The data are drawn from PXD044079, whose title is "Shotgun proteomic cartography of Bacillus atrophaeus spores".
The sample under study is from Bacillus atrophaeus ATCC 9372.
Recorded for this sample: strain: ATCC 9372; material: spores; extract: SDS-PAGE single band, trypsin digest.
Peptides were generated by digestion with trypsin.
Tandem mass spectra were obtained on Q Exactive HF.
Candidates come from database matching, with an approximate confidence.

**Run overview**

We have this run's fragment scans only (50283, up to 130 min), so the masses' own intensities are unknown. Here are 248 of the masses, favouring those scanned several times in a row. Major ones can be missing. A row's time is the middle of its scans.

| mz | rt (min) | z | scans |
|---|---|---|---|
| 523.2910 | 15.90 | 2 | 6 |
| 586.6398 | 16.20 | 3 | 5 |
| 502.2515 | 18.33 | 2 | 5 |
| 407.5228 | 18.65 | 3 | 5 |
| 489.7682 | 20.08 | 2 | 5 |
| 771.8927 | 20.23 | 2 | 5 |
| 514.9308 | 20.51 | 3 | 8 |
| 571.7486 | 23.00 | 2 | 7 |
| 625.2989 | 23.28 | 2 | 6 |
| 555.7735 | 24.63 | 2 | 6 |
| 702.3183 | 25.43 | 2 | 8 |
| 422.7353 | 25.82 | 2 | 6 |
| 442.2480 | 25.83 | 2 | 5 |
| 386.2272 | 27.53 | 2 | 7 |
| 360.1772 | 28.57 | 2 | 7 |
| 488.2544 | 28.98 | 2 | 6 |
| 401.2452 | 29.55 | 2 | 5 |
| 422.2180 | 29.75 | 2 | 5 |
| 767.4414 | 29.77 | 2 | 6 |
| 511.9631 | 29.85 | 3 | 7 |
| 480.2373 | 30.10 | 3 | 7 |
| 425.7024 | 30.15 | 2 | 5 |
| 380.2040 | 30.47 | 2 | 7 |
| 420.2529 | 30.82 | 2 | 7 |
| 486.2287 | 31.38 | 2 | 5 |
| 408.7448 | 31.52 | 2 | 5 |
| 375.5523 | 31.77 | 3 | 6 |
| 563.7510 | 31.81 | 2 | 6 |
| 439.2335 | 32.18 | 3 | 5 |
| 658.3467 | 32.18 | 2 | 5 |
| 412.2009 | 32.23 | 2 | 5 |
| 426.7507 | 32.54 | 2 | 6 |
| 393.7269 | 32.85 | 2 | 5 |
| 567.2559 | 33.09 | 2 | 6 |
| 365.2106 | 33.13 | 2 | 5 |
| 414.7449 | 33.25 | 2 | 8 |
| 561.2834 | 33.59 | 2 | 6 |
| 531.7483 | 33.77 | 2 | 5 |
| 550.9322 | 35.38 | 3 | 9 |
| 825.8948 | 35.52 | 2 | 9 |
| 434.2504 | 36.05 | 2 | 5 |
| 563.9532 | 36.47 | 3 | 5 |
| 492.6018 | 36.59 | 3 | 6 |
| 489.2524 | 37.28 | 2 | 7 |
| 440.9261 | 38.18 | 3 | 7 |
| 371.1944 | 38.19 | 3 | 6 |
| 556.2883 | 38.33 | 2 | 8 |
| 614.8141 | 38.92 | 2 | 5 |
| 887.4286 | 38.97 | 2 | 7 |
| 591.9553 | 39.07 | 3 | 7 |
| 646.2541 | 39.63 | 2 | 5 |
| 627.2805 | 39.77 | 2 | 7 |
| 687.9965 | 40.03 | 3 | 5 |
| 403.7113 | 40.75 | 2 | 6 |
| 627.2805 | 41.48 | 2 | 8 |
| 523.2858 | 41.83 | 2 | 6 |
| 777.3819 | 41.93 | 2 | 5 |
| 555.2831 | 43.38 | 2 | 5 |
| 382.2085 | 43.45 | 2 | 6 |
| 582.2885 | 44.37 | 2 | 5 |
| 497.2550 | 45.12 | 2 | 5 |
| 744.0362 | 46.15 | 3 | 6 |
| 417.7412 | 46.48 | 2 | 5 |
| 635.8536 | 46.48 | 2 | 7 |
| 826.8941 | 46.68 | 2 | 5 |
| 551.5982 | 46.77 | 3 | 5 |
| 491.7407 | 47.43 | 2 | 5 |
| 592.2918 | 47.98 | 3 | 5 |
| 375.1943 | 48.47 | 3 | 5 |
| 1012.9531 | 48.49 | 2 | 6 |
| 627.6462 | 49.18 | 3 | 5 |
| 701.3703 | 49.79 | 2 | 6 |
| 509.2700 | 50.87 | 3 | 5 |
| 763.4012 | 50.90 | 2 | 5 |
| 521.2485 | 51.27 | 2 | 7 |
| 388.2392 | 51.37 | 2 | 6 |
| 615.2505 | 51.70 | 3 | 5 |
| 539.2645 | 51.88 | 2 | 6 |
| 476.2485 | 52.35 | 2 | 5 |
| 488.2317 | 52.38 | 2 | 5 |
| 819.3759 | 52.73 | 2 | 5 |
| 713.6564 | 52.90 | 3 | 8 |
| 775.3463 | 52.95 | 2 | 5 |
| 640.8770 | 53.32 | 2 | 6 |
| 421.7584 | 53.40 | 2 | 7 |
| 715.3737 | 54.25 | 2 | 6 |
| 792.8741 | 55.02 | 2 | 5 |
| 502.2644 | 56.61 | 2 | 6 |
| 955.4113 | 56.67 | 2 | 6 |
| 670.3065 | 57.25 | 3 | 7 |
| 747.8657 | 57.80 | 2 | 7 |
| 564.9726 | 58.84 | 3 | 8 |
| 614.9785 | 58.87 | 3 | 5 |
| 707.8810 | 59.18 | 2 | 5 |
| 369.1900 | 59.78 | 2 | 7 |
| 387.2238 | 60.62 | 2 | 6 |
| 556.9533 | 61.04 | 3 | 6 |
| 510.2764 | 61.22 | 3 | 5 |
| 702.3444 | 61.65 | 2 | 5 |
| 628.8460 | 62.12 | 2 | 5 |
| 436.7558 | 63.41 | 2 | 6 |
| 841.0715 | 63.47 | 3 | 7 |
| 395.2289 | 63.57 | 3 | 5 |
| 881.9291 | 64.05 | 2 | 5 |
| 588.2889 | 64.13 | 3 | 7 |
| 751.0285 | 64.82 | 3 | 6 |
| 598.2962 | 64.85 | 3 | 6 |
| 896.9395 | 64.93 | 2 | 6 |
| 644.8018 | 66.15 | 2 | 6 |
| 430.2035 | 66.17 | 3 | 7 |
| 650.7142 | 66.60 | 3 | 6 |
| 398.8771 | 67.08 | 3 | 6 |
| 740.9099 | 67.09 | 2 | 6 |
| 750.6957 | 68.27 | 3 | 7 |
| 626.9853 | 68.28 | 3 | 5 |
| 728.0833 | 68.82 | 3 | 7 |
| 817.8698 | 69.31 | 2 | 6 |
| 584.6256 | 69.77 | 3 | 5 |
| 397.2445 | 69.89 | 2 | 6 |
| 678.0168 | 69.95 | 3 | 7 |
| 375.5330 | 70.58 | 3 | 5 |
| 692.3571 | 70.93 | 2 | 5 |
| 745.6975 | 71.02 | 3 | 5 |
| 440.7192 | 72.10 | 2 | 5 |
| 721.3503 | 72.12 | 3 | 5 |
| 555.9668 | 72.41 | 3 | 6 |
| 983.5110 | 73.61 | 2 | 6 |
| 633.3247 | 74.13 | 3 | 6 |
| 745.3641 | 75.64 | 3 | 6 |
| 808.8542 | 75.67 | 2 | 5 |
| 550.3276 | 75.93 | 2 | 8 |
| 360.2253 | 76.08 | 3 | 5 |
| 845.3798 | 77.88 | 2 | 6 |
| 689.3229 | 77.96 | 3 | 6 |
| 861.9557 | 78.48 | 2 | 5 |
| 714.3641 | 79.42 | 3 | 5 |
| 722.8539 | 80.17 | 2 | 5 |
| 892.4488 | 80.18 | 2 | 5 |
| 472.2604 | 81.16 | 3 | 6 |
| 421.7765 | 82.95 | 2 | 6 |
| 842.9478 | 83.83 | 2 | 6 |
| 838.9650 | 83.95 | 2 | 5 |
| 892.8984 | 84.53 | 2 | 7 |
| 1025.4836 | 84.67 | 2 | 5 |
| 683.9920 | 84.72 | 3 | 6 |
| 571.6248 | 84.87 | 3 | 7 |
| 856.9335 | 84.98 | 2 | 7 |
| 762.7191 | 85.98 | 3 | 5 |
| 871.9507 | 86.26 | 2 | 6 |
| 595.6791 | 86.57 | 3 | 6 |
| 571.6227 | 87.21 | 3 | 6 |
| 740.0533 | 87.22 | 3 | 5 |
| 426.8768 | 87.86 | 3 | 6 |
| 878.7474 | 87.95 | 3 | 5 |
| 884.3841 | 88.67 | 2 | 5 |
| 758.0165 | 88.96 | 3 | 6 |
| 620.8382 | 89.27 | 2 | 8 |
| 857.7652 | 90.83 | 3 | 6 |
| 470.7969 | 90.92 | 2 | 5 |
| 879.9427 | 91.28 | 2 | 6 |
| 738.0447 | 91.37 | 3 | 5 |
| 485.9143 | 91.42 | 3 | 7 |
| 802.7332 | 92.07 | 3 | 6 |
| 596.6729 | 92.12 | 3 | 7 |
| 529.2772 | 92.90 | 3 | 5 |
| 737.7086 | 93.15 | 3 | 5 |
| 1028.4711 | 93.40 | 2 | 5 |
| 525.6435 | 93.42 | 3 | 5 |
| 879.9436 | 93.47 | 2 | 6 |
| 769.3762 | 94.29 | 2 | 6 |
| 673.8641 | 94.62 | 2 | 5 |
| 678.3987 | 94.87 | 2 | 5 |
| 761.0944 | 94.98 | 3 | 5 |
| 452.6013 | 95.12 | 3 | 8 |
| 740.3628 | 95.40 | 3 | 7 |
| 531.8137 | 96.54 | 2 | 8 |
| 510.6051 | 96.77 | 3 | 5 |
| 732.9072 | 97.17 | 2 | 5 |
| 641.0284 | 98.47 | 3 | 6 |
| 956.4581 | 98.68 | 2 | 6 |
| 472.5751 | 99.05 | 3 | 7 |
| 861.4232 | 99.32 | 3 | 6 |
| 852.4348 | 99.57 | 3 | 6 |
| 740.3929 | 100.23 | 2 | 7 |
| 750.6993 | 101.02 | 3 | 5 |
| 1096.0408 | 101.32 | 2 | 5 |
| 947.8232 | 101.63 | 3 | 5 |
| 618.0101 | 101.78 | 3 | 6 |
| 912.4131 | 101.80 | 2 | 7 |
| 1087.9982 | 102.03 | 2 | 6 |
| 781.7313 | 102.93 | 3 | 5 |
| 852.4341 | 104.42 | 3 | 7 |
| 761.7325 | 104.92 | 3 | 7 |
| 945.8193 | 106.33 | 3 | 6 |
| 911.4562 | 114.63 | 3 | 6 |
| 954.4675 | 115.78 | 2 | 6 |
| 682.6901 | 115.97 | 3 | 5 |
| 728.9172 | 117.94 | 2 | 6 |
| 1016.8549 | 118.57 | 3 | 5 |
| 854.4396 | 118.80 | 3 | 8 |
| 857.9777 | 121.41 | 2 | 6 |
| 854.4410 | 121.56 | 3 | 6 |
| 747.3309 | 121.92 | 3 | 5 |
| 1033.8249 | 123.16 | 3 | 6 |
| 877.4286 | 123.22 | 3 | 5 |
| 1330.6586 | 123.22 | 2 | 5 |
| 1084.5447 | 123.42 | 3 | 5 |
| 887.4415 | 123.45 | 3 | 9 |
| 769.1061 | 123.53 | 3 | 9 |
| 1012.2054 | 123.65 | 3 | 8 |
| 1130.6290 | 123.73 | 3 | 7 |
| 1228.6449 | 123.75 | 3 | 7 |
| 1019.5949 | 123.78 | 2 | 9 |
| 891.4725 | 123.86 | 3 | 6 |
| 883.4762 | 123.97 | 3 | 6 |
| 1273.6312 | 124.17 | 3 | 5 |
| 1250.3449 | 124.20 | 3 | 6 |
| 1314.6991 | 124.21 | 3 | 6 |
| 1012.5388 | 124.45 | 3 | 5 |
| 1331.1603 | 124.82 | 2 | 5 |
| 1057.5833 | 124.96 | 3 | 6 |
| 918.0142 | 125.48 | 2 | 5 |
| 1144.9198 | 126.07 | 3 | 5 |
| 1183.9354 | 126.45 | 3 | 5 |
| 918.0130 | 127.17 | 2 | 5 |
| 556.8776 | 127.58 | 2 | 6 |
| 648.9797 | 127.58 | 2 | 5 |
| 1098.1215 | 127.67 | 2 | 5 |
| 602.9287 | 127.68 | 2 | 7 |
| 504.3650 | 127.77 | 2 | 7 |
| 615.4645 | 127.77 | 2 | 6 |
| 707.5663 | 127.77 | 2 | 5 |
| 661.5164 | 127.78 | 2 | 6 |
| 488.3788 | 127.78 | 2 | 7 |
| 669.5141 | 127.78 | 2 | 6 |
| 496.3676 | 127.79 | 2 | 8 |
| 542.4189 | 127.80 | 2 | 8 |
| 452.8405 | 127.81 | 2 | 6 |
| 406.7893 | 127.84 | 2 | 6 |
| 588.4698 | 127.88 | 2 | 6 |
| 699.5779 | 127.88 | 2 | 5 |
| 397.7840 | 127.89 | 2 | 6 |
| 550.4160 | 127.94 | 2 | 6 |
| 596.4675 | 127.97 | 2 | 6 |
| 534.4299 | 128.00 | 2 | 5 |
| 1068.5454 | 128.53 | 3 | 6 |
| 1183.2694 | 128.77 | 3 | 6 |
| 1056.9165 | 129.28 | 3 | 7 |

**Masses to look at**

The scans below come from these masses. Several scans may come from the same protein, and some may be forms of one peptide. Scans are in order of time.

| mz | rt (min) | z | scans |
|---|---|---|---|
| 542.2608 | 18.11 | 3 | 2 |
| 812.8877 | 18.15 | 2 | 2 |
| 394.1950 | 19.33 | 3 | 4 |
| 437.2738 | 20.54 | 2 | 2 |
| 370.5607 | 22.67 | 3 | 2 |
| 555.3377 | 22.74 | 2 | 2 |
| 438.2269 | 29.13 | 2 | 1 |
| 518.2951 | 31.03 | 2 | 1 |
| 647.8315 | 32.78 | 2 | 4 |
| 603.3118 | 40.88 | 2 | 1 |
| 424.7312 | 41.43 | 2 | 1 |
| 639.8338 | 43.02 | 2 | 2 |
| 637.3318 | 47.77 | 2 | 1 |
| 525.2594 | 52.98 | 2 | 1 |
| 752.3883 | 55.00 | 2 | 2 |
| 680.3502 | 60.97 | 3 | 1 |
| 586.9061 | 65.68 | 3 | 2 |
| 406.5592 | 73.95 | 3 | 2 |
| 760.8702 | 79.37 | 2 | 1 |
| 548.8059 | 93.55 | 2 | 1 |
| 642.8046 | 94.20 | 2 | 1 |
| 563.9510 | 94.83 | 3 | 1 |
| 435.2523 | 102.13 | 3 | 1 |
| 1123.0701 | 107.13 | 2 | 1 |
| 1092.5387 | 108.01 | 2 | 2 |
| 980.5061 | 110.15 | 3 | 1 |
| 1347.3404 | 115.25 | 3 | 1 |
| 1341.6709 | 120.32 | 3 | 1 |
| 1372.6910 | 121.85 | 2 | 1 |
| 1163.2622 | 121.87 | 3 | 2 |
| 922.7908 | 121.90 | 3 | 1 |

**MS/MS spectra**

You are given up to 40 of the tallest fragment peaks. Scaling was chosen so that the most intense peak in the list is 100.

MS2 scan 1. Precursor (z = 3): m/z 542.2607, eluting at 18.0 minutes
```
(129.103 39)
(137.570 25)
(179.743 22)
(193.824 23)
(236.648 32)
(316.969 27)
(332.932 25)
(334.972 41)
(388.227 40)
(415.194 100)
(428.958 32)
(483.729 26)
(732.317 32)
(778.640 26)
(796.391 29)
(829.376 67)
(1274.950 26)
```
Peptide: NSDKTIHPNDDVNR
Estimated confidence: 90%
Assignments:
- 388.227: y(3)
- 415.194: y(7)(2+)
- 483.729: y(8)(2+)
- 732.317: y(6)
- 796.391: b(7)
- 829.376: y(7)

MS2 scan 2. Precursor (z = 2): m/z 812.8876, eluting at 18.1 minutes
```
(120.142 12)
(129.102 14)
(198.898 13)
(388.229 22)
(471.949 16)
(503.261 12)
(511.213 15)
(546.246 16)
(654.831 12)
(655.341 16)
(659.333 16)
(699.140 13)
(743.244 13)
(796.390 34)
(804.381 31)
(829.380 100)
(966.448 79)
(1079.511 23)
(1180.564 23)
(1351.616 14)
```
The same neutral mass as scan 1, at another charge and at about the same time. Shared peaks include scan 1's b(7), y(3) and y(7).
Peptide: NSDKTIHPNDDVNR
Estimated confidence: 99%
Assignments:
- 388.229: y(3)
- 503.261: y(4)
- 546.246: b(5)
- 654.831: y(11)(2+)
- 659.333: b(6)
- 796.390: b(7)
- 804.381: p-17(2+)
- 829.380: y(7)
- 966.448: y(8)
- 1079.511: y(9)
- 1180.564: y(10)

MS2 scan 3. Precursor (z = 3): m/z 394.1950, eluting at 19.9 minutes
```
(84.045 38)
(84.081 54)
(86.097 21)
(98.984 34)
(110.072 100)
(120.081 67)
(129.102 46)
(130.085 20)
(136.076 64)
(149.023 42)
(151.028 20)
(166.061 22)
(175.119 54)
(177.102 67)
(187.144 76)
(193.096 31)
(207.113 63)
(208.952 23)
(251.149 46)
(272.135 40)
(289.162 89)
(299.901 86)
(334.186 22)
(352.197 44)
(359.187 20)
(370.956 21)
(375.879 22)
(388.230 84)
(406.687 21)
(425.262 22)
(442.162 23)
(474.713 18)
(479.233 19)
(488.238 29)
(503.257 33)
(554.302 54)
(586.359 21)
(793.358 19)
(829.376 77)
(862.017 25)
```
Relative to scan 1, the neutral mass is about 444.20 Da lighter. The peaks in common include scan 1's y(3) and y(7). Shifted by that mass: scan 1's b(7) to 352.197 (b(3) here).
Peptide: TIHPNDDVNR
Estimated confidence: 99%
Assignments:
- 86.097: L/I immonium
- 110.072: H immonium
- 175.119: y(1)
- 187.144: a(2)
- 251.149: internal IH
- 272.135: y(2)-17
- 289.162: y(2)
- 334.186: b(3)-18
- 352.197: b(3)
- 388.230: y(3)
- 406.687: y(7)-17(2+)
- 474.713: y(8)-18(2+)
- 503.257: y(4)
- 793.358: b(7)
- 829.376: y(7)

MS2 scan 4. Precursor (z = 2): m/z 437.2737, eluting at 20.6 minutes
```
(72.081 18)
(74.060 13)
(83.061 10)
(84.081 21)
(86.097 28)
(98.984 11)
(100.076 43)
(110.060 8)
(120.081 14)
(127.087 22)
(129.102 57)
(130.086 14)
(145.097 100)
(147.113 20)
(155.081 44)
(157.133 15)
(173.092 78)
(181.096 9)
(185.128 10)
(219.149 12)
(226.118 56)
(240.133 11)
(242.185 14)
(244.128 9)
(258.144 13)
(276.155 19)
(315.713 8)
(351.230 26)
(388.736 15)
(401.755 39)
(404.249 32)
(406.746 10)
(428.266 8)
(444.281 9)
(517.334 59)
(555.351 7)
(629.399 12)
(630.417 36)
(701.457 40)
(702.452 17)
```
Peptide: ATALLKEK
Estimated confidence: 99%
Assignments:
- 74.060: T immonium
- 84.081: K-17 immonium
- 86.097: L/I immonium
- 129.102: y(1)-18
- 130.086: y(1)-17
- 145.097: a(2)
- 147.113: y(1)
- 155.081: b(2)-18
- 157.133: internal AL-28
- 173.092: b(2)
- 185.128: internal AL
- 226.118: b(3)-18
- 242.185: internal LK
- 244.128: b(3)
- 258.144: y(2)-18
- 276.155: y(2)
- 315.713: y(5)(2+)
- 351.230: y(6)(2+)
- 401.755: y(7)(2+)
- 404.249: y(3)
- 428.266: p-18(2+)
- 517.334: y(4)
- 630.417: y(5)
- 701.457: y(6)

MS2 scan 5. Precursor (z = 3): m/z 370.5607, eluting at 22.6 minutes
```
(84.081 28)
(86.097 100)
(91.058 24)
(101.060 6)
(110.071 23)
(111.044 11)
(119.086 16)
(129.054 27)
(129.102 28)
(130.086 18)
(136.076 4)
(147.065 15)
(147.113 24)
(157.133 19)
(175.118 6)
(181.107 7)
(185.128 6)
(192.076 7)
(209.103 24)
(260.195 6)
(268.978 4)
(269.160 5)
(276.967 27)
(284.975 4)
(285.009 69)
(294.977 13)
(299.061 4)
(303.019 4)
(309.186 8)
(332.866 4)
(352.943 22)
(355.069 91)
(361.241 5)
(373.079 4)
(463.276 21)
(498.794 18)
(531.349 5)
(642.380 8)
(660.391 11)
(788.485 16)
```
Peptide: LAHKEGLTLK
Estimated confidence: 99%
Assignments:
- 84.081: K-17 immonium
- 86.097: L/I immonium
- 110.071: H immonium
- 129.102: y(1)-18
- 130.086: y(1)-17
- 147.113: y(1)
- 157.133: a(2)
- 185.128: b(2)
- 260.195: y(2)
- 309.186: y(8)(3+)
- 332.866: y(9)(3+)
- 361.241: y(3)
- 463.276: y(8)(2+)
- 498.794: y(9)(2+)
- 531.349: y(5)
- 642.380: y(6)-18
- 660.391: y(6)
- 788.485: y(7)

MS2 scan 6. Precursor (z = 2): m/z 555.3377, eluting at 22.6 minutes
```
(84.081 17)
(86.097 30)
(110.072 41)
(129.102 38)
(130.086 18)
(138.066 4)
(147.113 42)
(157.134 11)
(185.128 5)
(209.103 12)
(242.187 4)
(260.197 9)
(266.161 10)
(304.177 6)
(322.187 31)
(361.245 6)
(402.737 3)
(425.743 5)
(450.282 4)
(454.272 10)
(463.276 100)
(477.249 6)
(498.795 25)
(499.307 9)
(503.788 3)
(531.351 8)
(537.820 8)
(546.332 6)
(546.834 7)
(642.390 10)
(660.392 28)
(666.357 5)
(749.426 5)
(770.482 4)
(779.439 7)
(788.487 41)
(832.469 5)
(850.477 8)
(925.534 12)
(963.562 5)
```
Same neutral mass as scan 5, at another charge and at about the same time. Shared peaks include that scan's y(1), y(2), y(3), y(5), y(6), y(7), y(8)(2+) and y(9)(2+).
Peptide: LAHKEGLTLK
Estimated confidence: 99%
Assignments:
- 84.081: K-17 immonium
- 86.097: L/I immonium
- 110.072: H immonium
- 129.102: y(1)-18
- 130.086: y(1)-17
- 147.113: y(1)
- 157.134: a(2)
- 185.128: b(2)
- 209.103: internal AH
- 242.187: y(2)-18
- 260.197: y(2)
- 266.161: internal HK
- 304.177: b(3)-18
- 322.187: b(3)
- 361.245: y(3)
- 425.743: b(8)(2+)
- 450.282: b(4)
- 454.272: y(8)-18(2+)
- 463.276: y(8)(2+)
- 498.795: y(9)(2+)
- 531.351: y(5)
- 546.332: p-18(2+)
- 546.834: p-18(2+) isotope
- 660.392: y(6)
- 749.426: b(7)
- 770.482: y(7)-18
- 788.487: y(7)
- 832.469: b(8)-18
- 850.477: b(8)
- 963.562: b(9)

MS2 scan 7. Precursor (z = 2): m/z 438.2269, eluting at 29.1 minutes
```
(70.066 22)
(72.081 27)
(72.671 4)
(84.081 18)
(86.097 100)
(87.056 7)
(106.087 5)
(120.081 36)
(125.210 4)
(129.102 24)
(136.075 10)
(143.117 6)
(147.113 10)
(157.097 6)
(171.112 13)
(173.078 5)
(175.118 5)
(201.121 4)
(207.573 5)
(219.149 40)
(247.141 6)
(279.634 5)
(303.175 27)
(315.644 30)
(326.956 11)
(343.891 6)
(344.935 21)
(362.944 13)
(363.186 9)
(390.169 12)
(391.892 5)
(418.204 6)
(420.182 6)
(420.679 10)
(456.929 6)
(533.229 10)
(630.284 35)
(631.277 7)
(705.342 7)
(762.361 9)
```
Peptide: LGNLDSEK
Estimated confidence: 95%
Assignments:
- 84.081: K-17 immonium
- 86.097: L/I immonium
- 87.056: N immonium
- 129.102: y(1)-18
- 143.117: a(2)
- 147.113: y(1)
- 171.112: b(2)
- 363.186: y(3)
- 705.342: y(6)
- 762.361: y(7)

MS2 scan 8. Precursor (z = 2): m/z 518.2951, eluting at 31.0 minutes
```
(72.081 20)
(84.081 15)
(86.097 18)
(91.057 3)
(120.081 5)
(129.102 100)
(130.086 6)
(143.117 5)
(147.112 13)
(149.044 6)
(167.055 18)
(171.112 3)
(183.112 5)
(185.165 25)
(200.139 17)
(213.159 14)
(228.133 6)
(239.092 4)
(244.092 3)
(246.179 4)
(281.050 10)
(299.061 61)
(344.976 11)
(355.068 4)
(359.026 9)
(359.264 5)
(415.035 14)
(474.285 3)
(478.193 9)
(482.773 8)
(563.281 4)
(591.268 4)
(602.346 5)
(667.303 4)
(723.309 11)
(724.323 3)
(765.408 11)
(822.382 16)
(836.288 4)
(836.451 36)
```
Peptide: AKAYQDIVK
Estimated confidence: 99%
Assignments:
- 72.081: V immonium
- 84.081: K-17 immonium
- 86.097: L/I immonium
- 129.102: y(1)-18
- 130.086: y(1)-17
- 147.112: y(1)
- 183.112: b(2)-17
- 200.139: b(2)
- 246.179: y(2)
- 359.264: y(3)
- 474.285: y(4)
- 478.193: internal AYQD
- 482.773: y(8)(2+)
- 602.346: y(5)
- 765.408: y(6)
- 836.451: y(7)

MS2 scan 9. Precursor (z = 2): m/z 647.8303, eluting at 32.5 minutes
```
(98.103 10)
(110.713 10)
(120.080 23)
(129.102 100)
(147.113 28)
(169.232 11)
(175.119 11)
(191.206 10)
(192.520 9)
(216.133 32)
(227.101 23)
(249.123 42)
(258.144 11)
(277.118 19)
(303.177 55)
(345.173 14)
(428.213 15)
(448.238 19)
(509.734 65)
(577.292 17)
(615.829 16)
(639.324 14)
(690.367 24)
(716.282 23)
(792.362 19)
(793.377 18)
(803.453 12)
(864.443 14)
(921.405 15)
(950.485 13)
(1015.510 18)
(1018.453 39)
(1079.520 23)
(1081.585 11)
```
Peptide: SKEM(ox)ILEATEK
Estimated confidence: 99%
Assignments:
- 129.102: y(1)-18
- 147.113: y(1)
- 216.133: b(2)
- 258.144: y(2)-18
- 345.173: b(3)
- 428.213: b(4)-64
- 448.238: y(4)
- 577.292: y(5)
- 615.829: p-64(2+)
- 639.324: p-17(2+)
- 690.367: y(6)
- 803.453: y(7)
- 950.485: y(8)
- 1079.520: y(9)

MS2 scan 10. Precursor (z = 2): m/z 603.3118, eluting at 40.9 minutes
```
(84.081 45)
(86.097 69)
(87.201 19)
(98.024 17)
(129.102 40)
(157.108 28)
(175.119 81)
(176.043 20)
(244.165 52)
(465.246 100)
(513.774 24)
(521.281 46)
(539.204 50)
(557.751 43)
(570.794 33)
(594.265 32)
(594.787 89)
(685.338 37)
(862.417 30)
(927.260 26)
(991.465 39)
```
Peptide: RHLYDAFQR
Estimated confidence: 90%
Assignments:
- 86.097: L/I immonium
- 157.108: y(1)-18
- 175.119: y(1)
- 521.281: y(4)
- 685.338: b(5)

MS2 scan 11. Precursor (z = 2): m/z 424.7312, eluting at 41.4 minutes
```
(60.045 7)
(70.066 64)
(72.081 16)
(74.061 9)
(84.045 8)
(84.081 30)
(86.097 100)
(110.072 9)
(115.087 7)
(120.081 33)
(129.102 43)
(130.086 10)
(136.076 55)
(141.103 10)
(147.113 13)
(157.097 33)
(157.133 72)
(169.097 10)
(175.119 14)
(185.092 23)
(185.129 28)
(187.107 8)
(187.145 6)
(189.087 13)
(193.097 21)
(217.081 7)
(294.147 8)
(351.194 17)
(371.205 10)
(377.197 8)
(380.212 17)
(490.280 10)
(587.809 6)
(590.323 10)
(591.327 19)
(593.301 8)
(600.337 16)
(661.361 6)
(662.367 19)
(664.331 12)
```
Peptide: ALAADLM(ox)K
Estimated confidence: 95%
Assignments:
- 84.081: K-17 immonium
- 86.097: L/I immonium
- 129.102: y(1)-18
- 130.086: y(1)-17
- 147.113: y(1)
- 157.133: a(2)
- 185.129: b(2)
- 294.147: y(2)
- 380.212: y(7)-18(2+)
- 593.301: y(5)
- 600.337: y(6)-64
- 664.331: y(6)

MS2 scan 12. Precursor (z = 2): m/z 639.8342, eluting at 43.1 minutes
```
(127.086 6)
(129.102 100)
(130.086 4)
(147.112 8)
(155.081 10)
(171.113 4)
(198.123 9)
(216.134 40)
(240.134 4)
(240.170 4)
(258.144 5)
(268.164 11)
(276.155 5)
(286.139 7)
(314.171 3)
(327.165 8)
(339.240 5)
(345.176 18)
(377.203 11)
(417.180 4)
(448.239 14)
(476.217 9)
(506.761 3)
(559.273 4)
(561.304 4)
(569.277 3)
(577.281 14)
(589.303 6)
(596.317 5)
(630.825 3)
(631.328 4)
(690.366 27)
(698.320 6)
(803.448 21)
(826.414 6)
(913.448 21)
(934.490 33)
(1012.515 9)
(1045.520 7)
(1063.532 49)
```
Against scan 9, the neutral mass is about 15.99 Da lighter. Shared peaks include that scan's b(2), b(3), y(1), y(4), y(5), y(6) and y(7). Moved by the same mass: scan 9's y(8) to 934.490, y(9) to 1063.532.
Peptide: SKEMILEATEK
Estimated confidence: 99%
Assignments:
- 129.102: y(1)-18
- 130.086: y(1)-17
- 147.112: y(1)
- 198.123: b(2)-18
- 216.134: b(2)
- 258.144: y(2)-18
- 276.155: y(2)
- 314.171: internal LEA
- 327.165: b(3)-18
- 345.176: b(3)
- 377.203: y(3)
- 448.239: y(4)
- 476.217: b(4)
- 559.273: y(5)-18
- 561.304: a(5)
- 577.281: y(5)
- 589.303: b(5)
- 596.317: y(10)(2+)
- 630.825: p-18(2+)
- 631.328: p-18(2+) isotope
- 690.366: y(6)
- 803.448: y(7)
- 934.490: y(8)
- 1045.520: y(9)-18
- 1063.532: y(9)

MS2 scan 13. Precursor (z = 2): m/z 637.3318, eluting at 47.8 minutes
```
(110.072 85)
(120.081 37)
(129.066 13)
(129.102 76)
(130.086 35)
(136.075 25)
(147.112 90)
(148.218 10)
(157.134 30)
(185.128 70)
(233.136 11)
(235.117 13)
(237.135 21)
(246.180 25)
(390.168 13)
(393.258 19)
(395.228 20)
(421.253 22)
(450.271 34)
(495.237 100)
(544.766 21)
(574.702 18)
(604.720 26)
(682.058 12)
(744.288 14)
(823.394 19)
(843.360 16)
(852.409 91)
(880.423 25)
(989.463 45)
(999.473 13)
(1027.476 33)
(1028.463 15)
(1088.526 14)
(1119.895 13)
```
Peptide: none found
Part of the spectrum fits: ALVHGETDGFVK, charge 2, m/z 636.83; its peaks: y(1) 147.112, b(2) 185.128, y(2) 246.180, b(4) 421.253, y(4) 450.271, b(8) 823.394, y(8) 852.409, y(9) 989.463

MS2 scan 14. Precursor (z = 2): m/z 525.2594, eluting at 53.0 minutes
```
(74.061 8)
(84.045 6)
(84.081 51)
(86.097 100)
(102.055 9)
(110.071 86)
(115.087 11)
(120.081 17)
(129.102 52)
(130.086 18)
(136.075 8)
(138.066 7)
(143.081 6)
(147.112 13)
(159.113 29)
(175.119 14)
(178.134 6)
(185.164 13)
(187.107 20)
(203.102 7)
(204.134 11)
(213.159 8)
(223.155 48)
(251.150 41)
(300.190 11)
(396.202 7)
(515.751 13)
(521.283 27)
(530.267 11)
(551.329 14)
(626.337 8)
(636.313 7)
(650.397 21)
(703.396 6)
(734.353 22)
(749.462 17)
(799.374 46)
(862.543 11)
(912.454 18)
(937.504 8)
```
Peptide: HLYDAFQR
Estimated confidence: 98%
Assignments:
- 84.045: Q-17 immonium
- 86.097: L/I immonium
- 110.071: H immonium
- 120.081: F immonium
- 136.075: Y immonium
- 175.119: y(1)
- 223.155: a(2)
- 251.150: b(2)
- 396.202: b(3)-18
- 521.283: y(4)
- 636.313: y(5)
- 799.374: y(6)
- 912.454: y(7)
Looks chimeric with: SVIVVGPHLK, charge 2, m/z 524.83; its peaks: y(1) 147.112, b(2) 187.107, b(3) 300.190, y(5) 551.329, y(6) 650.397, y(7) 749.462

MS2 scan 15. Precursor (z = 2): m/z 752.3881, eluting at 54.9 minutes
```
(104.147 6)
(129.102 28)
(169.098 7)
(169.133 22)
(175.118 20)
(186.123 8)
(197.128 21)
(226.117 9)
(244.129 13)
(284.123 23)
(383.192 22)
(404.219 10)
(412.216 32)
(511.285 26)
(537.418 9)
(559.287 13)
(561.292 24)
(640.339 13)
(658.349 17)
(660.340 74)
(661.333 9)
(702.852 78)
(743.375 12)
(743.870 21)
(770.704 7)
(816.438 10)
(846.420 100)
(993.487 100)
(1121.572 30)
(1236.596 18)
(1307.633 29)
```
Peptide: VPADKFWGAQTQR
Estimated confidence: 99%
Assignments:
- 169.098: internal PA
- 169.133: a(2)
- 175.118: y(1)
- 197.128: b(2)
- 244.129: internal DK
- 284.123: internal PAD
- 383.192: b(4)
- 404.219: y(3)
- 412.216: internal PADK
- 511.285: b(5)
- 559.287: internal PADKF
- 561.292: y(9)(2+)
- 640.339: b(6)-18
- 658.349: b(6)
- 660.340: y(6)
- 702.852: y(12)(2+)
- 743.375: p-18(2+)
- 743.870: p-17(2+)
- 846.420: y(7)
- 993.487: y(8)
- 1121.572: y(9)
- 1236.596: y(10)
- 1307.633: y(11)

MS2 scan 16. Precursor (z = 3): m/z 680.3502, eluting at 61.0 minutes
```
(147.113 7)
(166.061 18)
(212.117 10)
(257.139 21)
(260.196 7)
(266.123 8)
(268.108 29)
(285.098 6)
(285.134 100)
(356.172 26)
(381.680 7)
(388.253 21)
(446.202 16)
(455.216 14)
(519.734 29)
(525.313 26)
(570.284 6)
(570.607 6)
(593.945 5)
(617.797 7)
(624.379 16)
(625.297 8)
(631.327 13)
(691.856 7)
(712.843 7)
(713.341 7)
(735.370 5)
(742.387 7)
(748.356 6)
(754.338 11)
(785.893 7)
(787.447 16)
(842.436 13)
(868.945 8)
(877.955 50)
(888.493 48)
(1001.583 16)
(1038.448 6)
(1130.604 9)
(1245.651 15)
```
Peptide: FHALTSHDEITYVHGALK
Estimated confidence: 99%
Assignments:
- 147.113: y(1)
- 257.139: a(2)
- 260.196: y(2)
- 266.123: internal HGA
- 285.134: b(2)
- 356.172: b(3)
- 388.253: y(4)
- 446.202: b(8)-18(2+)
- 455.216: b(8)(2+)
- 519.734: b(9)(2+)
- 525.313: y(5)
- 617.797: b(11)-18(2+)
- 624.379: y(6)
- 631.327: y(17)(3+)
- 691.856: y(12)(2+)
- 735.370: y(13)(2+)
- 785.893: y(14)(2+)
- 787.447: y(7)
- 842.436: y(15)(2+)
- 868.945: y(16)-18(2+)
- 877.955: y(16)(2+)
- 888.493: y(8)
- 1001.583: y(9)
- 1038.448: b(9)
- 1130.604: y(10)
- 1245.651: y(11)

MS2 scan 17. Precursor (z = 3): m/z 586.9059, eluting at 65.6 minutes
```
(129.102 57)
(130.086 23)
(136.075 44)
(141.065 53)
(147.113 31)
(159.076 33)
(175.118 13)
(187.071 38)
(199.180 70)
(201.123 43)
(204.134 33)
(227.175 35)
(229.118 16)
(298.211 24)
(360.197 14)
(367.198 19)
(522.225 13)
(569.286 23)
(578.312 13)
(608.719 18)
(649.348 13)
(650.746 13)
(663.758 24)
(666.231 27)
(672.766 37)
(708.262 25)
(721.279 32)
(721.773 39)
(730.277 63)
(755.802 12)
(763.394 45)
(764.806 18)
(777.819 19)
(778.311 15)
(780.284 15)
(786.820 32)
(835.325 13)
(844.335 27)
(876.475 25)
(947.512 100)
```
Peptide: unknown
Part of the spectrum fits: IIAINAGSSSLK, charge 2, m/z 587.35; its peaks: y(1) 147.113, b(2) 227.175, b(3) 298.211, y(6) 578.312, y(7) 649.348, y(8) 763.394, y(9) 876.475, y(10) 947.512

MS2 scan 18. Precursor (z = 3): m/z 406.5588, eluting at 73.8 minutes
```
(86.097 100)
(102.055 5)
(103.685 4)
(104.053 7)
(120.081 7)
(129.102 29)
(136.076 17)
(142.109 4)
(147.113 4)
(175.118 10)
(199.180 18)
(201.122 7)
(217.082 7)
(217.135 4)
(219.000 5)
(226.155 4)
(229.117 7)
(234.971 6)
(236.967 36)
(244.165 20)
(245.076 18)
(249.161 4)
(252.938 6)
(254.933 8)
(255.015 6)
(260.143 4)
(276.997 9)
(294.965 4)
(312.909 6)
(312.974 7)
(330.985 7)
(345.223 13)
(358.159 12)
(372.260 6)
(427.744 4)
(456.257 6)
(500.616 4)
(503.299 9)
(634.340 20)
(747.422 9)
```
Peptide: LLDEIMMKPK
Estimated confidence: 99%
Assignments:
- 86.097: L/I immonium
- 102.055: E immonium
- 104.053: M immonium
- 129.102: y(1)-18
- 147.113: y(1)
- 199.180: a(2)
- 201.122: internal LD-28
- 217.082: internal DE-28
- 226.155: y(2)-18
- 229.117: internal LD
- 244.165: y(2)
- 245.076: internal DE
- 260.143: internal MK
- 358.159: internal LDE
- 372.260: y(3)
- 503.299: y(4)
- 634.340: y(5)
- 747.422: y(6)

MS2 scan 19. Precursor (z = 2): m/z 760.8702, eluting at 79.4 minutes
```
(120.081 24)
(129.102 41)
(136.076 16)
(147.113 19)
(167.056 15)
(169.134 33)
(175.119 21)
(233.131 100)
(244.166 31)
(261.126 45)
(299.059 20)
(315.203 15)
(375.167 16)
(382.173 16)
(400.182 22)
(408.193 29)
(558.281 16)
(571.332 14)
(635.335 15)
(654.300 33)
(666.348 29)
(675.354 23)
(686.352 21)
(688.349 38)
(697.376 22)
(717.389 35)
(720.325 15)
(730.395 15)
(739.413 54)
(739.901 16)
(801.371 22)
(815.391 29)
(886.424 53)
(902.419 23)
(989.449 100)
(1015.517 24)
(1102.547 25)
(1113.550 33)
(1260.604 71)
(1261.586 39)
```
Peptide: M(ox)LFNLAEQNEAPK
Estimated confidence: 90%
Assignments:
- 120.081: F immonium
- 129.102: y(1)-18
- 147.113: y(1)
- 233.131: a(2)
- 244.166: y(2)
- 261.126: b(2)
- 315.203: y(3)
- 408.193: b(3)
- 558.281: y(5)
- 686.352: y(6)
- 688.349: b(6)-18
- 815.391: y(7)
- 886.424: y(8)
- 1113.550: y(10)
- 1260.604: y(11)
Looks chimeric with: TGTGTISTFGYQMR, charge 2, m/z 760.37; its peaks: y(1) 175.119, y(5) 654.300, y(6) 801.371, y(7) 902.419, y(8) 989.449

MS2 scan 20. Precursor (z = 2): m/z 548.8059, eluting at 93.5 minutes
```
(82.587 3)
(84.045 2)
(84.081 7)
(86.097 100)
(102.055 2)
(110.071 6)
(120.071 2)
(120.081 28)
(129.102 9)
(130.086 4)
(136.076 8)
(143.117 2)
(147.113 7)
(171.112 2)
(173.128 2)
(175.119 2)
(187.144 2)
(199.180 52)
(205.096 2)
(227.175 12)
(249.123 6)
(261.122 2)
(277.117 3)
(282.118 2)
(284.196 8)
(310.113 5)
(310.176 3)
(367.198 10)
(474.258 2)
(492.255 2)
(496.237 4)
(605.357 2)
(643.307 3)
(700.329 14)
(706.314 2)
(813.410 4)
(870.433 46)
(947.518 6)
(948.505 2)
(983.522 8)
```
Peptide: IIGLGFEGYK
Estimated confidence: 99%
Assignments:
- 84.045: E-18 immonium
- 84.081: K-17 immonium
- 86.097: L/I immonium
- 102.055: E immonium
- 120.081: F immonium
- 129.102: y(1)-18
- 130.086: y(1)-17
- 136.076: Y immonium
- 143.117: internal IG-28
- 147.113: y(1)
- 171.112: internal IG
- 199.180: a(2)
- 205.096: internal GF
- 227.175: b(2)
- 249.123: internal FE-28
- 277.117: internal FE
- 284.196: b(3)
- 310.176: y(2)
- 367.198: y(3)
- 492.255: y(9)(2+)
- 496.237: y(4)
- 643.307: y(5)
- 700.329: y(6)
- 813.410: y(7)
- 870.433: y(8)
- 983.522: y(9)

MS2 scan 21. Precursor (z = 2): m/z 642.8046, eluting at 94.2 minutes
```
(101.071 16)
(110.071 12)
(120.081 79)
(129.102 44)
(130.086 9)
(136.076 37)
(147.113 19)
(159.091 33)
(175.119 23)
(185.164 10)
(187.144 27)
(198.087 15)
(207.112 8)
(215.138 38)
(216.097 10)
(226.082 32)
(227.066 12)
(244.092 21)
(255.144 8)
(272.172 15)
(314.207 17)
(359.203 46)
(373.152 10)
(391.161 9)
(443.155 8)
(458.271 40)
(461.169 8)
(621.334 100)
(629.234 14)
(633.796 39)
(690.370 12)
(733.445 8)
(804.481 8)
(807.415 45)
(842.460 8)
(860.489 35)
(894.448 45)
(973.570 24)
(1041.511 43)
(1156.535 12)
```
Peptide: QDFSWYVSPR
Estimated confidence: 99%
Assignments:
- 101.071: a(1)
- 120.081: F immonium
- 136.076: Y immonium
- 159.091: W immonium
- 175.119: y(1)
- 216.097: a(2)
- 226.082: b(2)-18
- 227.066: b(2)-17
- 244.092: b(2)
- 255.144: y(2)-17
- 272.172: y(2)
- 359.203: y(3)
- 373.152: b(3)-18
- 391.161: b(3)
- 458.271: y(4)
- 461.169: b(4)-17
- 621.334: y(5)
- 633.796: p-18(2+)
- 807.415: y(6)
- 894.448: y(7)
- 1041.511: y(8)
- 1156.535: y(9)

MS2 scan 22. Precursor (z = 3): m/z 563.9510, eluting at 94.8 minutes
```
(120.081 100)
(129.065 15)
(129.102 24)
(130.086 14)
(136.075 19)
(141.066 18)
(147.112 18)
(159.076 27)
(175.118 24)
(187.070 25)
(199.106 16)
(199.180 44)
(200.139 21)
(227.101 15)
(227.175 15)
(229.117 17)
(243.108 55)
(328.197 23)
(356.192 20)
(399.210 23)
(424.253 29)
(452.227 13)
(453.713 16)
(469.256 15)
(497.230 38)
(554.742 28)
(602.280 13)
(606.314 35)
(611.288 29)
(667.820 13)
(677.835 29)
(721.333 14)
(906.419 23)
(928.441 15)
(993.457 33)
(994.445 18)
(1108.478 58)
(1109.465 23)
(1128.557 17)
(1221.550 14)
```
Peptide: GANLIIDSGGADHFFR
Estimated confidence: 99%
Assignments:
- 120.081: F immonium
- 129.065: b(2)
- 159.076: internal AD-28
- 175.118: y(1)
- 187.070: internal AD
- 199.180: internal LI-28
- 227.175: internal LI
- 229.117: internal ID
- 243.108: b(3)
- 328.197: a(4)
- 356.192: b(4)
- 452.227: y(3)-17
- 453.713: y(8)(2+)
- 469.256: y(3)
- 497.230: y(9)(2+)
- 554.742: y(10)(2+)
- 606.314: y(4)
- 611.288: b(13)(2+)
- 667.820: y(12)(2+)
- 721.333: y(5)
- 906.419: y(8)
- 993.457: y(9)
- 1108.478: y(10)
- 1221.550: y(11)

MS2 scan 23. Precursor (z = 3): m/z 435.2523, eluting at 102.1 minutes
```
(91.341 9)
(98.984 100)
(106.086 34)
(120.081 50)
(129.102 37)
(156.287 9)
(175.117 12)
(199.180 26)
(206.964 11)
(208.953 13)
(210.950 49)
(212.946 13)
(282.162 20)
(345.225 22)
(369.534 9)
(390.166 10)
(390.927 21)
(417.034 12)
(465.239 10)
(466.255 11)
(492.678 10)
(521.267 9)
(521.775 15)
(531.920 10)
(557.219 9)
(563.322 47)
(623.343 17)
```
Peptide: unassigned

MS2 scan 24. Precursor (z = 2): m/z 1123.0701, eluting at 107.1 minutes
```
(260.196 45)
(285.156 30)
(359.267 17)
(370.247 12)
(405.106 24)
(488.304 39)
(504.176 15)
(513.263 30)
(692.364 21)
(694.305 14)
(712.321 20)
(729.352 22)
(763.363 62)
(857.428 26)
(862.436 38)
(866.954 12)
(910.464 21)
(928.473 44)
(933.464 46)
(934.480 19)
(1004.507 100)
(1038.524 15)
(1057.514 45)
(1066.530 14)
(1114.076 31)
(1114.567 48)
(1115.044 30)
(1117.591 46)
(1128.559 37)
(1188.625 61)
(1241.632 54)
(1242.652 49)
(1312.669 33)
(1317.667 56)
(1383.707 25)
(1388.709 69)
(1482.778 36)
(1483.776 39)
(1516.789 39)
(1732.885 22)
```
Peptide: LGNLDSEKAEAIAAVC(cam)DEVLK
Estimated confidence: 99%
Assignments:
- 260.196: y(2)
- 285.156: b(3)
- 359.267: y(3)
- 405.106: internal C(cam)DE
- 488.304: y(4)
- 504.176: internal VC(cam)DE
- 513.263: b(5)
- 692.364: b(14)(2+)
- 712.321: b(7)-17
- 729.352: b(7)
- 763.363: y(6)
- 857.428: b(8)
- 862.436: y(7)
- 866.954: y(16)(2+)
- 910.464: b(9)-18
- 928.473: b(9)
- 933.464: y(8)
- 1004.507: y(9)
- 1057.514: b(10)
- 1066.530: y(20)(2+)
- 1114.076: p-18(2+)
- 1114.567: p-17(2+)
- 1117.591: y(10)
- 1128.559: b(11)
- 1188.625: y(11)
- 1241.632: b(12)
- 1312.669: b(13)
- 1317.667: y(12)
- 1383.707: b(14)
- 1388.709: y(13)
- 1482.778: b(15)
- 1483.776: b(15) isotope
- 1516.789: y(14)
- 1732.885: y(16)

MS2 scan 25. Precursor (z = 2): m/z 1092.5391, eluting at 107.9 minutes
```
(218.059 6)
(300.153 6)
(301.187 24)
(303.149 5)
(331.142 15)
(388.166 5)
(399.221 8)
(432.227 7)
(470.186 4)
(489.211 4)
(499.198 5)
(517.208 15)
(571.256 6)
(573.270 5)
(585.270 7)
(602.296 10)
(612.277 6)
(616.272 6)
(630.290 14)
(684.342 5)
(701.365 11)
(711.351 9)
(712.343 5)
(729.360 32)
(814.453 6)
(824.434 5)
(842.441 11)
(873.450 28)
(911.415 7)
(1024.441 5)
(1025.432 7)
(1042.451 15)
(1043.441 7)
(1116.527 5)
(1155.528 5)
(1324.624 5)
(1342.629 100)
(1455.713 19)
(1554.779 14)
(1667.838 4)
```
Peptide: C(cam)GIGEIVIPENEPGSSIMPGK
Estimated confidence: 99%
Assignments:
- 218.059: b(2)
- 300.153: internal IGE
- 301.187: y(3)
- 303.149: a(3)
- 331.142: b(3)
- 388.166: b(4)
- 399.221: internal GEIV
- 432.227: y(4)
- 470.186: internal PENE
- 489.211: a(5)
- 499.198: b(5)-18
- 517.208: b(5)
- 573.270: internal PGSSIM
- 602.296: a(6)
- 612.277: b(6)-18
- 630.290: b(6)
- 701.365: y(7)-18
- 711.351: b(7)-18
- 729.360: b(7)
- 814.453: a(8)
- 824.434: b(8)-18
- 842.441: b(8)
- 873.450: y(9)
- 1116.527: y(11)
- 1324.624: y(13)-18
- 1342.629: y(13)
- 1455.713: y(14)
- 1554.779: y(15)

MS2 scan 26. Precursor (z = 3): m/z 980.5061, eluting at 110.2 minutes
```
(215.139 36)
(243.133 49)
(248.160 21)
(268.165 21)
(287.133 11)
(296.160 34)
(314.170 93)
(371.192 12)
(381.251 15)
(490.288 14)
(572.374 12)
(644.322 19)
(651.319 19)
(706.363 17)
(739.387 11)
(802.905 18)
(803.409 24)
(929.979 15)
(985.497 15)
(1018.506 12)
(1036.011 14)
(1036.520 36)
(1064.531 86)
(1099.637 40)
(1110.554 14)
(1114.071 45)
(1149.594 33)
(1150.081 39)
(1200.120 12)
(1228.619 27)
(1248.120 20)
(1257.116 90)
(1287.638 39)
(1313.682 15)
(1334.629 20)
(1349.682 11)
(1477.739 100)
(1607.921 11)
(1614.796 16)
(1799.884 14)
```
Peptide: ELAIGGTAVGTGINAHPEFGELVSEEITK
Estimated confidence: 99%
Assignments:
- 215.139: a(2)
- 243.133: b(2)
- 248.160: y(2)
- 287.133: internal GGTA
- 296.160: b(3)-18
- 314.170: b(3)
- 490.288: y(4)
- 706.363: y(6)
- 739.387: y(13)(2+)
- 985.497: y(18)(2+)
- 1036.011: y(19)(2+)
- 1064.531: y(20)(2+)
- 1114.071: y(21)(2+)
- 1149.594: y(22)(2+)
- 1200.120: y(23)(2+)
- 1228.619: y(24)(2+)
- 1248.120: y(25)-18(2+)
- 1257.116: y(25)(2+)
- 1313.682: y(26)(2+)
- 1477.739: y(13)
- 1614.796: y(14)
- 1799.884: y(16)

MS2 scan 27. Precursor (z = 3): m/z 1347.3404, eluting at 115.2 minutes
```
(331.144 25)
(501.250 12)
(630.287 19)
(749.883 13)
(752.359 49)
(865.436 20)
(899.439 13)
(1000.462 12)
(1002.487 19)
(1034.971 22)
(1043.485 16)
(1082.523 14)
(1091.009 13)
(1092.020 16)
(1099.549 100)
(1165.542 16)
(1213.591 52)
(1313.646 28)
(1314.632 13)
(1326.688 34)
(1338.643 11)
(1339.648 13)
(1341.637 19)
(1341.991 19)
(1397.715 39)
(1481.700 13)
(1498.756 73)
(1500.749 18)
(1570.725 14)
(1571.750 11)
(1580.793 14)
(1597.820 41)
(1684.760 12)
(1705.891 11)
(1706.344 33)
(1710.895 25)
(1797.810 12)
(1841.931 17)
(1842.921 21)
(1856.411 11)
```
Peptide: C(cam)AVGIEPDKETIQENLSNSLMLVTALNPHIGYENAAK
Estimated confidence: 99%
Assignments:
- 331.144: b(3)
- 501.250: b(5)
- 630.287: b(6)
- 749.883: y(14)(2+)
- 752.359: y(7)
- 865.436: y(8)
- 899.439: b(16)(2+)
- 1002.487: y(9)
- 1034.971: b(19)-17(2+)
- 1043.485: b(19)(2+)
- 1082.523: y(10)-17
- 1091.009: b(20)-18(2+)
- 1099.549: y(10)
- 1165.542: b(21)(2+)
- 1213.591: y(11)
- 1313.646: b(12)
- 1326.688: y(12)
- 1397.715: y(13)
- 1498.756: y(14)
- 1570.725: b(14)
- 1580.793: y(15)-17
- 1597.820: y(15)
- 1684.760: b(15)
- 1705.891: y(31)(2+)
- 1710.895: y(16)
- 1841.931: y(17)
- 1842.921: y(17) isotope

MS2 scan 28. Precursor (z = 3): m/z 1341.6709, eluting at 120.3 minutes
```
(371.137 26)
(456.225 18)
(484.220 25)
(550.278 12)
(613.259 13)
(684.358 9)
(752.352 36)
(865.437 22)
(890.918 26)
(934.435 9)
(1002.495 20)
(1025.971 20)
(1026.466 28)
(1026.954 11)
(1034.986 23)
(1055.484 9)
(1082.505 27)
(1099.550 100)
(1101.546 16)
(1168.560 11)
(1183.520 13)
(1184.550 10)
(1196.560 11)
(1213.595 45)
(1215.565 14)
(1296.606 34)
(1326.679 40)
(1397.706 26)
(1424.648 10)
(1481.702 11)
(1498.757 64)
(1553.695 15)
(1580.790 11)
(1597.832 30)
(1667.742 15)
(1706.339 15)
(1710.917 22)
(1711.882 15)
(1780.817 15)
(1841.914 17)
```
Against scan 27, the neutral mass is about 17.01 Da lighter. Shared peaks include scan 27's y(9), y(10), y(11), y(12), y(13), y(14), y(15) and y(16). Moved by the same mass, divided by the ion's charge: scan 27's b(14) to 1553.695, b(15) to 1667.742, b(16)(2+) to 890.918, b(19)(2+) to 1034.986.
Peptide: C(pyrocam)AVGIEPDKETIQENLSNSLMLVTALNPHIGYENAAK
Estimated confidence: 70%
Assignments:
- 371.137: b(4)
- 456.225: a(5)
- 484.220: b(5)
- 550.278: y(10)(2+)
- 613.259: b(6)
- 684.358: internal PDKETI
- 752.352: y(7)
- 865.437: y(8)
- 890.918: b(16)(2+)
- 934.435: b(17)(2+)
- 1002.495: y(9)
- 1025.971: b(19)-18(2+)
- 1026.466: b(19)-17(2+)
- 1034.986: b(19)(2+)
- 1082.505: y(10)-17
- 1099.550: y(10)
- 1183.520: b(11)
- 1196.560: y(11)-17
- 1213.595: y(11)
- 1296.606: b(12)
- 1326.679: y(12)
- 1397.706: y(13)
- 1424.648: b(13)
- 1498.757: y(14)
- 1553.695: b(14)
- 1580.790: y(15)-17
- 1597.832: y(15)
- 1667.742: b(15)
- 1710.917: y(16)
- 1780.817: b(16)

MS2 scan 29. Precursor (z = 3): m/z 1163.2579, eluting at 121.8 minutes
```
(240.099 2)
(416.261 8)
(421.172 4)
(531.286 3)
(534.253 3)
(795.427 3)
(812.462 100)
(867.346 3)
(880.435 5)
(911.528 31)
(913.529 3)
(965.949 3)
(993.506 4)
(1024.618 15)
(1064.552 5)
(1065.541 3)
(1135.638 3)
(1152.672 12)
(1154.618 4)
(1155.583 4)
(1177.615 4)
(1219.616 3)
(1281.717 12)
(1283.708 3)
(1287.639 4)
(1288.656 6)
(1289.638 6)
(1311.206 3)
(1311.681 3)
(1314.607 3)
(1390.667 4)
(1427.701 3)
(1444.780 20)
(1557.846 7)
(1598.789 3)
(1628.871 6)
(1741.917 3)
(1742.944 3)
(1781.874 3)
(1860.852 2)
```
Peptide: SQSSNDTFPTAM(ox)HVAGVLAIYEQLVPALDQLR
Estimated confidence: 90%
Assignments:
- 416.261: y(3)
- 421.172: internal YEQ
- 531.286: y(4)
- 534.253: internal IYEQ
- 795.427: y(7)-17
- 812.462: y(7)
- 867.346: b(8)
- 911.528: y(8)
- 965.949: b(19)(2+)
- 1024.618: y(9)
- 1135.638: y(10)-17
- 1152.672: y(10)
- 1281.717: y(11)
- 1311.206: y(24)(2+)
- 1444.780: y(12)

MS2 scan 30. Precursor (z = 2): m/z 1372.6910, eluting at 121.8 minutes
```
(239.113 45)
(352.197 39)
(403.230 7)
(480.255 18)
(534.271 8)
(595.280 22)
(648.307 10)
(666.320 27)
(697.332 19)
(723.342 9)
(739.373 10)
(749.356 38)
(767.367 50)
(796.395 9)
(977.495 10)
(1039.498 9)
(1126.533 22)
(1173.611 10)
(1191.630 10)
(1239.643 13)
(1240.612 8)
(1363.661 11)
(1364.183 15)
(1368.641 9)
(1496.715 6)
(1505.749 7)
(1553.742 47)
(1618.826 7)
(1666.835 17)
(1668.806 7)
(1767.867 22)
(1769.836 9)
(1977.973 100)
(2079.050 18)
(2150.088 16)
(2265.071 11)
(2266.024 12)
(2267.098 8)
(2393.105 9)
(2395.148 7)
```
Peptide: THLQDATPLTLGQEISGWVYMLDR
Estimated confidence: 99%
Assignments:
- 239.113: b(2)
- 352.197: b(3)
- 403.230: y(3)
- 480.255: b(4)
- 534.271: y(4)
- 595.280: b(5)
- 648.307: b(6)-18
- 666.320: b(6)
- 697.332: y(5)
- 739.373: a(7)
- 749.356: b(7)-18
- 767.367: b(7)
- 796.395: y(6)
- 977.495: b(9)
- 1039.498: y(8)
- 1126.533: y(9)
- 1173.611: b(11)-18
- 1191.630: b(11)
- 1363.661: p-18(2+)
- 1364.183: p-17(2+)
- 1368.641: y(11)
- 1496.715: y(12)
- 1505.749: b(14)
- 1553.742: y(13)
- 1618.826: b(15)
- 1666.835: y(14)
- 1767.867: y(15)
- 1977.973: y(17)
- 2079.050: y(18)
- 2150.088: y(19)

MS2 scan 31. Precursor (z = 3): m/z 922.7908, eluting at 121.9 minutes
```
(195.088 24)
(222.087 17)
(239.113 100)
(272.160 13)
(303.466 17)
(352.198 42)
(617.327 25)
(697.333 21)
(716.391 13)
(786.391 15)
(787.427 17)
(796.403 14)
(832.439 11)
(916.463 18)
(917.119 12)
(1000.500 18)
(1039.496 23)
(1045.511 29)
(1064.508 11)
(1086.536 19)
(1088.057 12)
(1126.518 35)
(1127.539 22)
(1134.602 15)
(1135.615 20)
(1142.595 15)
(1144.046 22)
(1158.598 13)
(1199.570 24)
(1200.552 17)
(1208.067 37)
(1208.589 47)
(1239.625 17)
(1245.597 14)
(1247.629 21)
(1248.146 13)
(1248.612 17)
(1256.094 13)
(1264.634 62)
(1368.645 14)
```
Peptide: THLQDATPLTLGQEISGWVYMLDR with a sodium ion in place of a proton (+21.982 Da); the site is not settled
Estimated confidence: 40%
Assignments:
- 239.113: b(2)
- 272.160: internal TLG
- 352.198: b(3)
- 697.333: y(5)
- 796.403: y(6)
- 917.119: p-17(3+)
- 1000.500: y(17)(2+)
- 1039.496: y(8)
- 1086.536: y(19)(2+)
- 1126.518: y(9)
- 1144.046: y(20)(2+)
- 1199.570: y(21)-17(2+)
- 1208.067: y(21)(2+)
- 1239.625: y(10)
- 1256.094: y(22)-17(2+)
- 1264.634: y(22)(2+)

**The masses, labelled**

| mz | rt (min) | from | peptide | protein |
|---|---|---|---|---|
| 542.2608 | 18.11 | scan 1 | NSDKTIHPNDDVNR | fumC |
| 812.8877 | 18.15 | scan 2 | NSDKTIHPNDDVNR | fumC |
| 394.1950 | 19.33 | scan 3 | TIHPNDDVNR | fumC |
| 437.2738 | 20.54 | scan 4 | ATALLKEK | fumC |
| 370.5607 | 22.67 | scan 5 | LAHKEGLTLK | fumC |
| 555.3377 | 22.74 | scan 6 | LAHKEGLTLK | fumC |
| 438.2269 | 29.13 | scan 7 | LGNLDSEK | fumC |
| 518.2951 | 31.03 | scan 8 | AKAYQDIVK | fumC |
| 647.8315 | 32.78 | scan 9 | SKEM(ox)ILEATEK | fumC |
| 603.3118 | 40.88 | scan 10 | RHLYDAFQR | SIR2-like domain-containing protein (A0ABM5M326) |
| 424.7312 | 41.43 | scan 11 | ALAADLM(ox)K | fumC |
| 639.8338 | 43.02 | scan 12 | SKEMILEATEK | fumC |
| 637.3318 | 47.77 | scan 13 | unlabelled | - |
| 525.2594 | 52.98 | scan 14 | HLYDAFQR | SIR2-like domain-containing protein (A0ABM5M326) |
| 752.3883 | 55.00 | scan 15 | VPADKFWGAQTQR | fumC |
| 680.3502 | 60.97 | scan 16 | FHALTSHDEITYVHGALK | fumC |
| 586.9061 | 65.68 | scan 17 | unlabelled | - |
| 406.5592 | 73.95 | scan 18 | LLDEIMMKPK | SIR2-like domain-containing protein (A0ABM5M326) |
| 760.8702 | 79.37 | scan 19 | M(ox)LFNLAEQNEAPK | Amino acid permease (A0ABM5M0G6) |
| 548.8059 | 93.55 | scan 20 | IIGLGFEGYK | aroQ |
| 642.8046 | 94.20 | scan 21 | QDFSWYVSPR | SIR2-like domain-containing protein (A0ABM5M326) |
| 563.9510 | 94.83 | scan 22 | GANLIIDSGGADHFFR | SIR2-like domain-containing protein (A0ABM5M326) |
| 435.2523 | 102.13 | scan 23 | unlabelled | - |
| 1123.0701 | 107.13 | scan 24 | LGNLDSEKAEAIAAVC(cam)DEVLK | fumC |
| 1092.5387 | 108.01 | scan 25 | C(cam)GIGEIVIPENEPGSSIMPGK | fumC |
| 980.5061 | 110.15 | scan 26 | ELAIGGTAVGTGINAHPEFGELVSEEITK | fumC |
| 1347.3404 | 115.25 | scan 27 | C(cam)AVGIEPDKETIQENLSNSLMLVTALNPHIGYENAAK | fumC |
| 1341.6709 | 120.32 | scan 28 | C(pyrocam)AVGIEPDKETIQENLSNSLMLVTALNPHIGYENAAK (uncertain) | fumC, if the peptide is right |
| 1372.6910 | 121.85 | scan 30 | THLQDATPLTLGQEISGWVYMLDR | fumC |
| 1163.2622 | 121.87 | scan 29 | SQSSNDTFPTAM(ox)HVAGVLAIYEQLVPALDQLR | fumC |
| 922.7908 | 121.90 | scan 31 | THLQDATPLTLGQEISGWVYMLDR, carrying a sodium ion in place of a proton (+21.982 Da) at an undetermined site (only a guess) | fumC, if the peptide is right |

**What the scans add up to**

- Scans 1, 2, 3, 4, 5, 6, 7, 8, 9, 11, 12, 15, 16, 24, 25, 26, 27, 29 and 30: 16 peptides of Fumarate hydratase class II (fumC, A0ABM5M0W0). These scans cover residues 15-27, 61-81, 113-166, 173-181, 185-219, 222-250, 263-288, 302-322, 385-421 and 425-434 of its 462 residues. Scans 28 and 31 may belong here too.
- Scans 10, 14, 18, 21 and 22: 5 peptides of SIR2-like domain-containing protein (BATR1942_18100, A0ABM5M326). These scans cover residues 256-271, 419-428 and 437-455 of its 584 residues.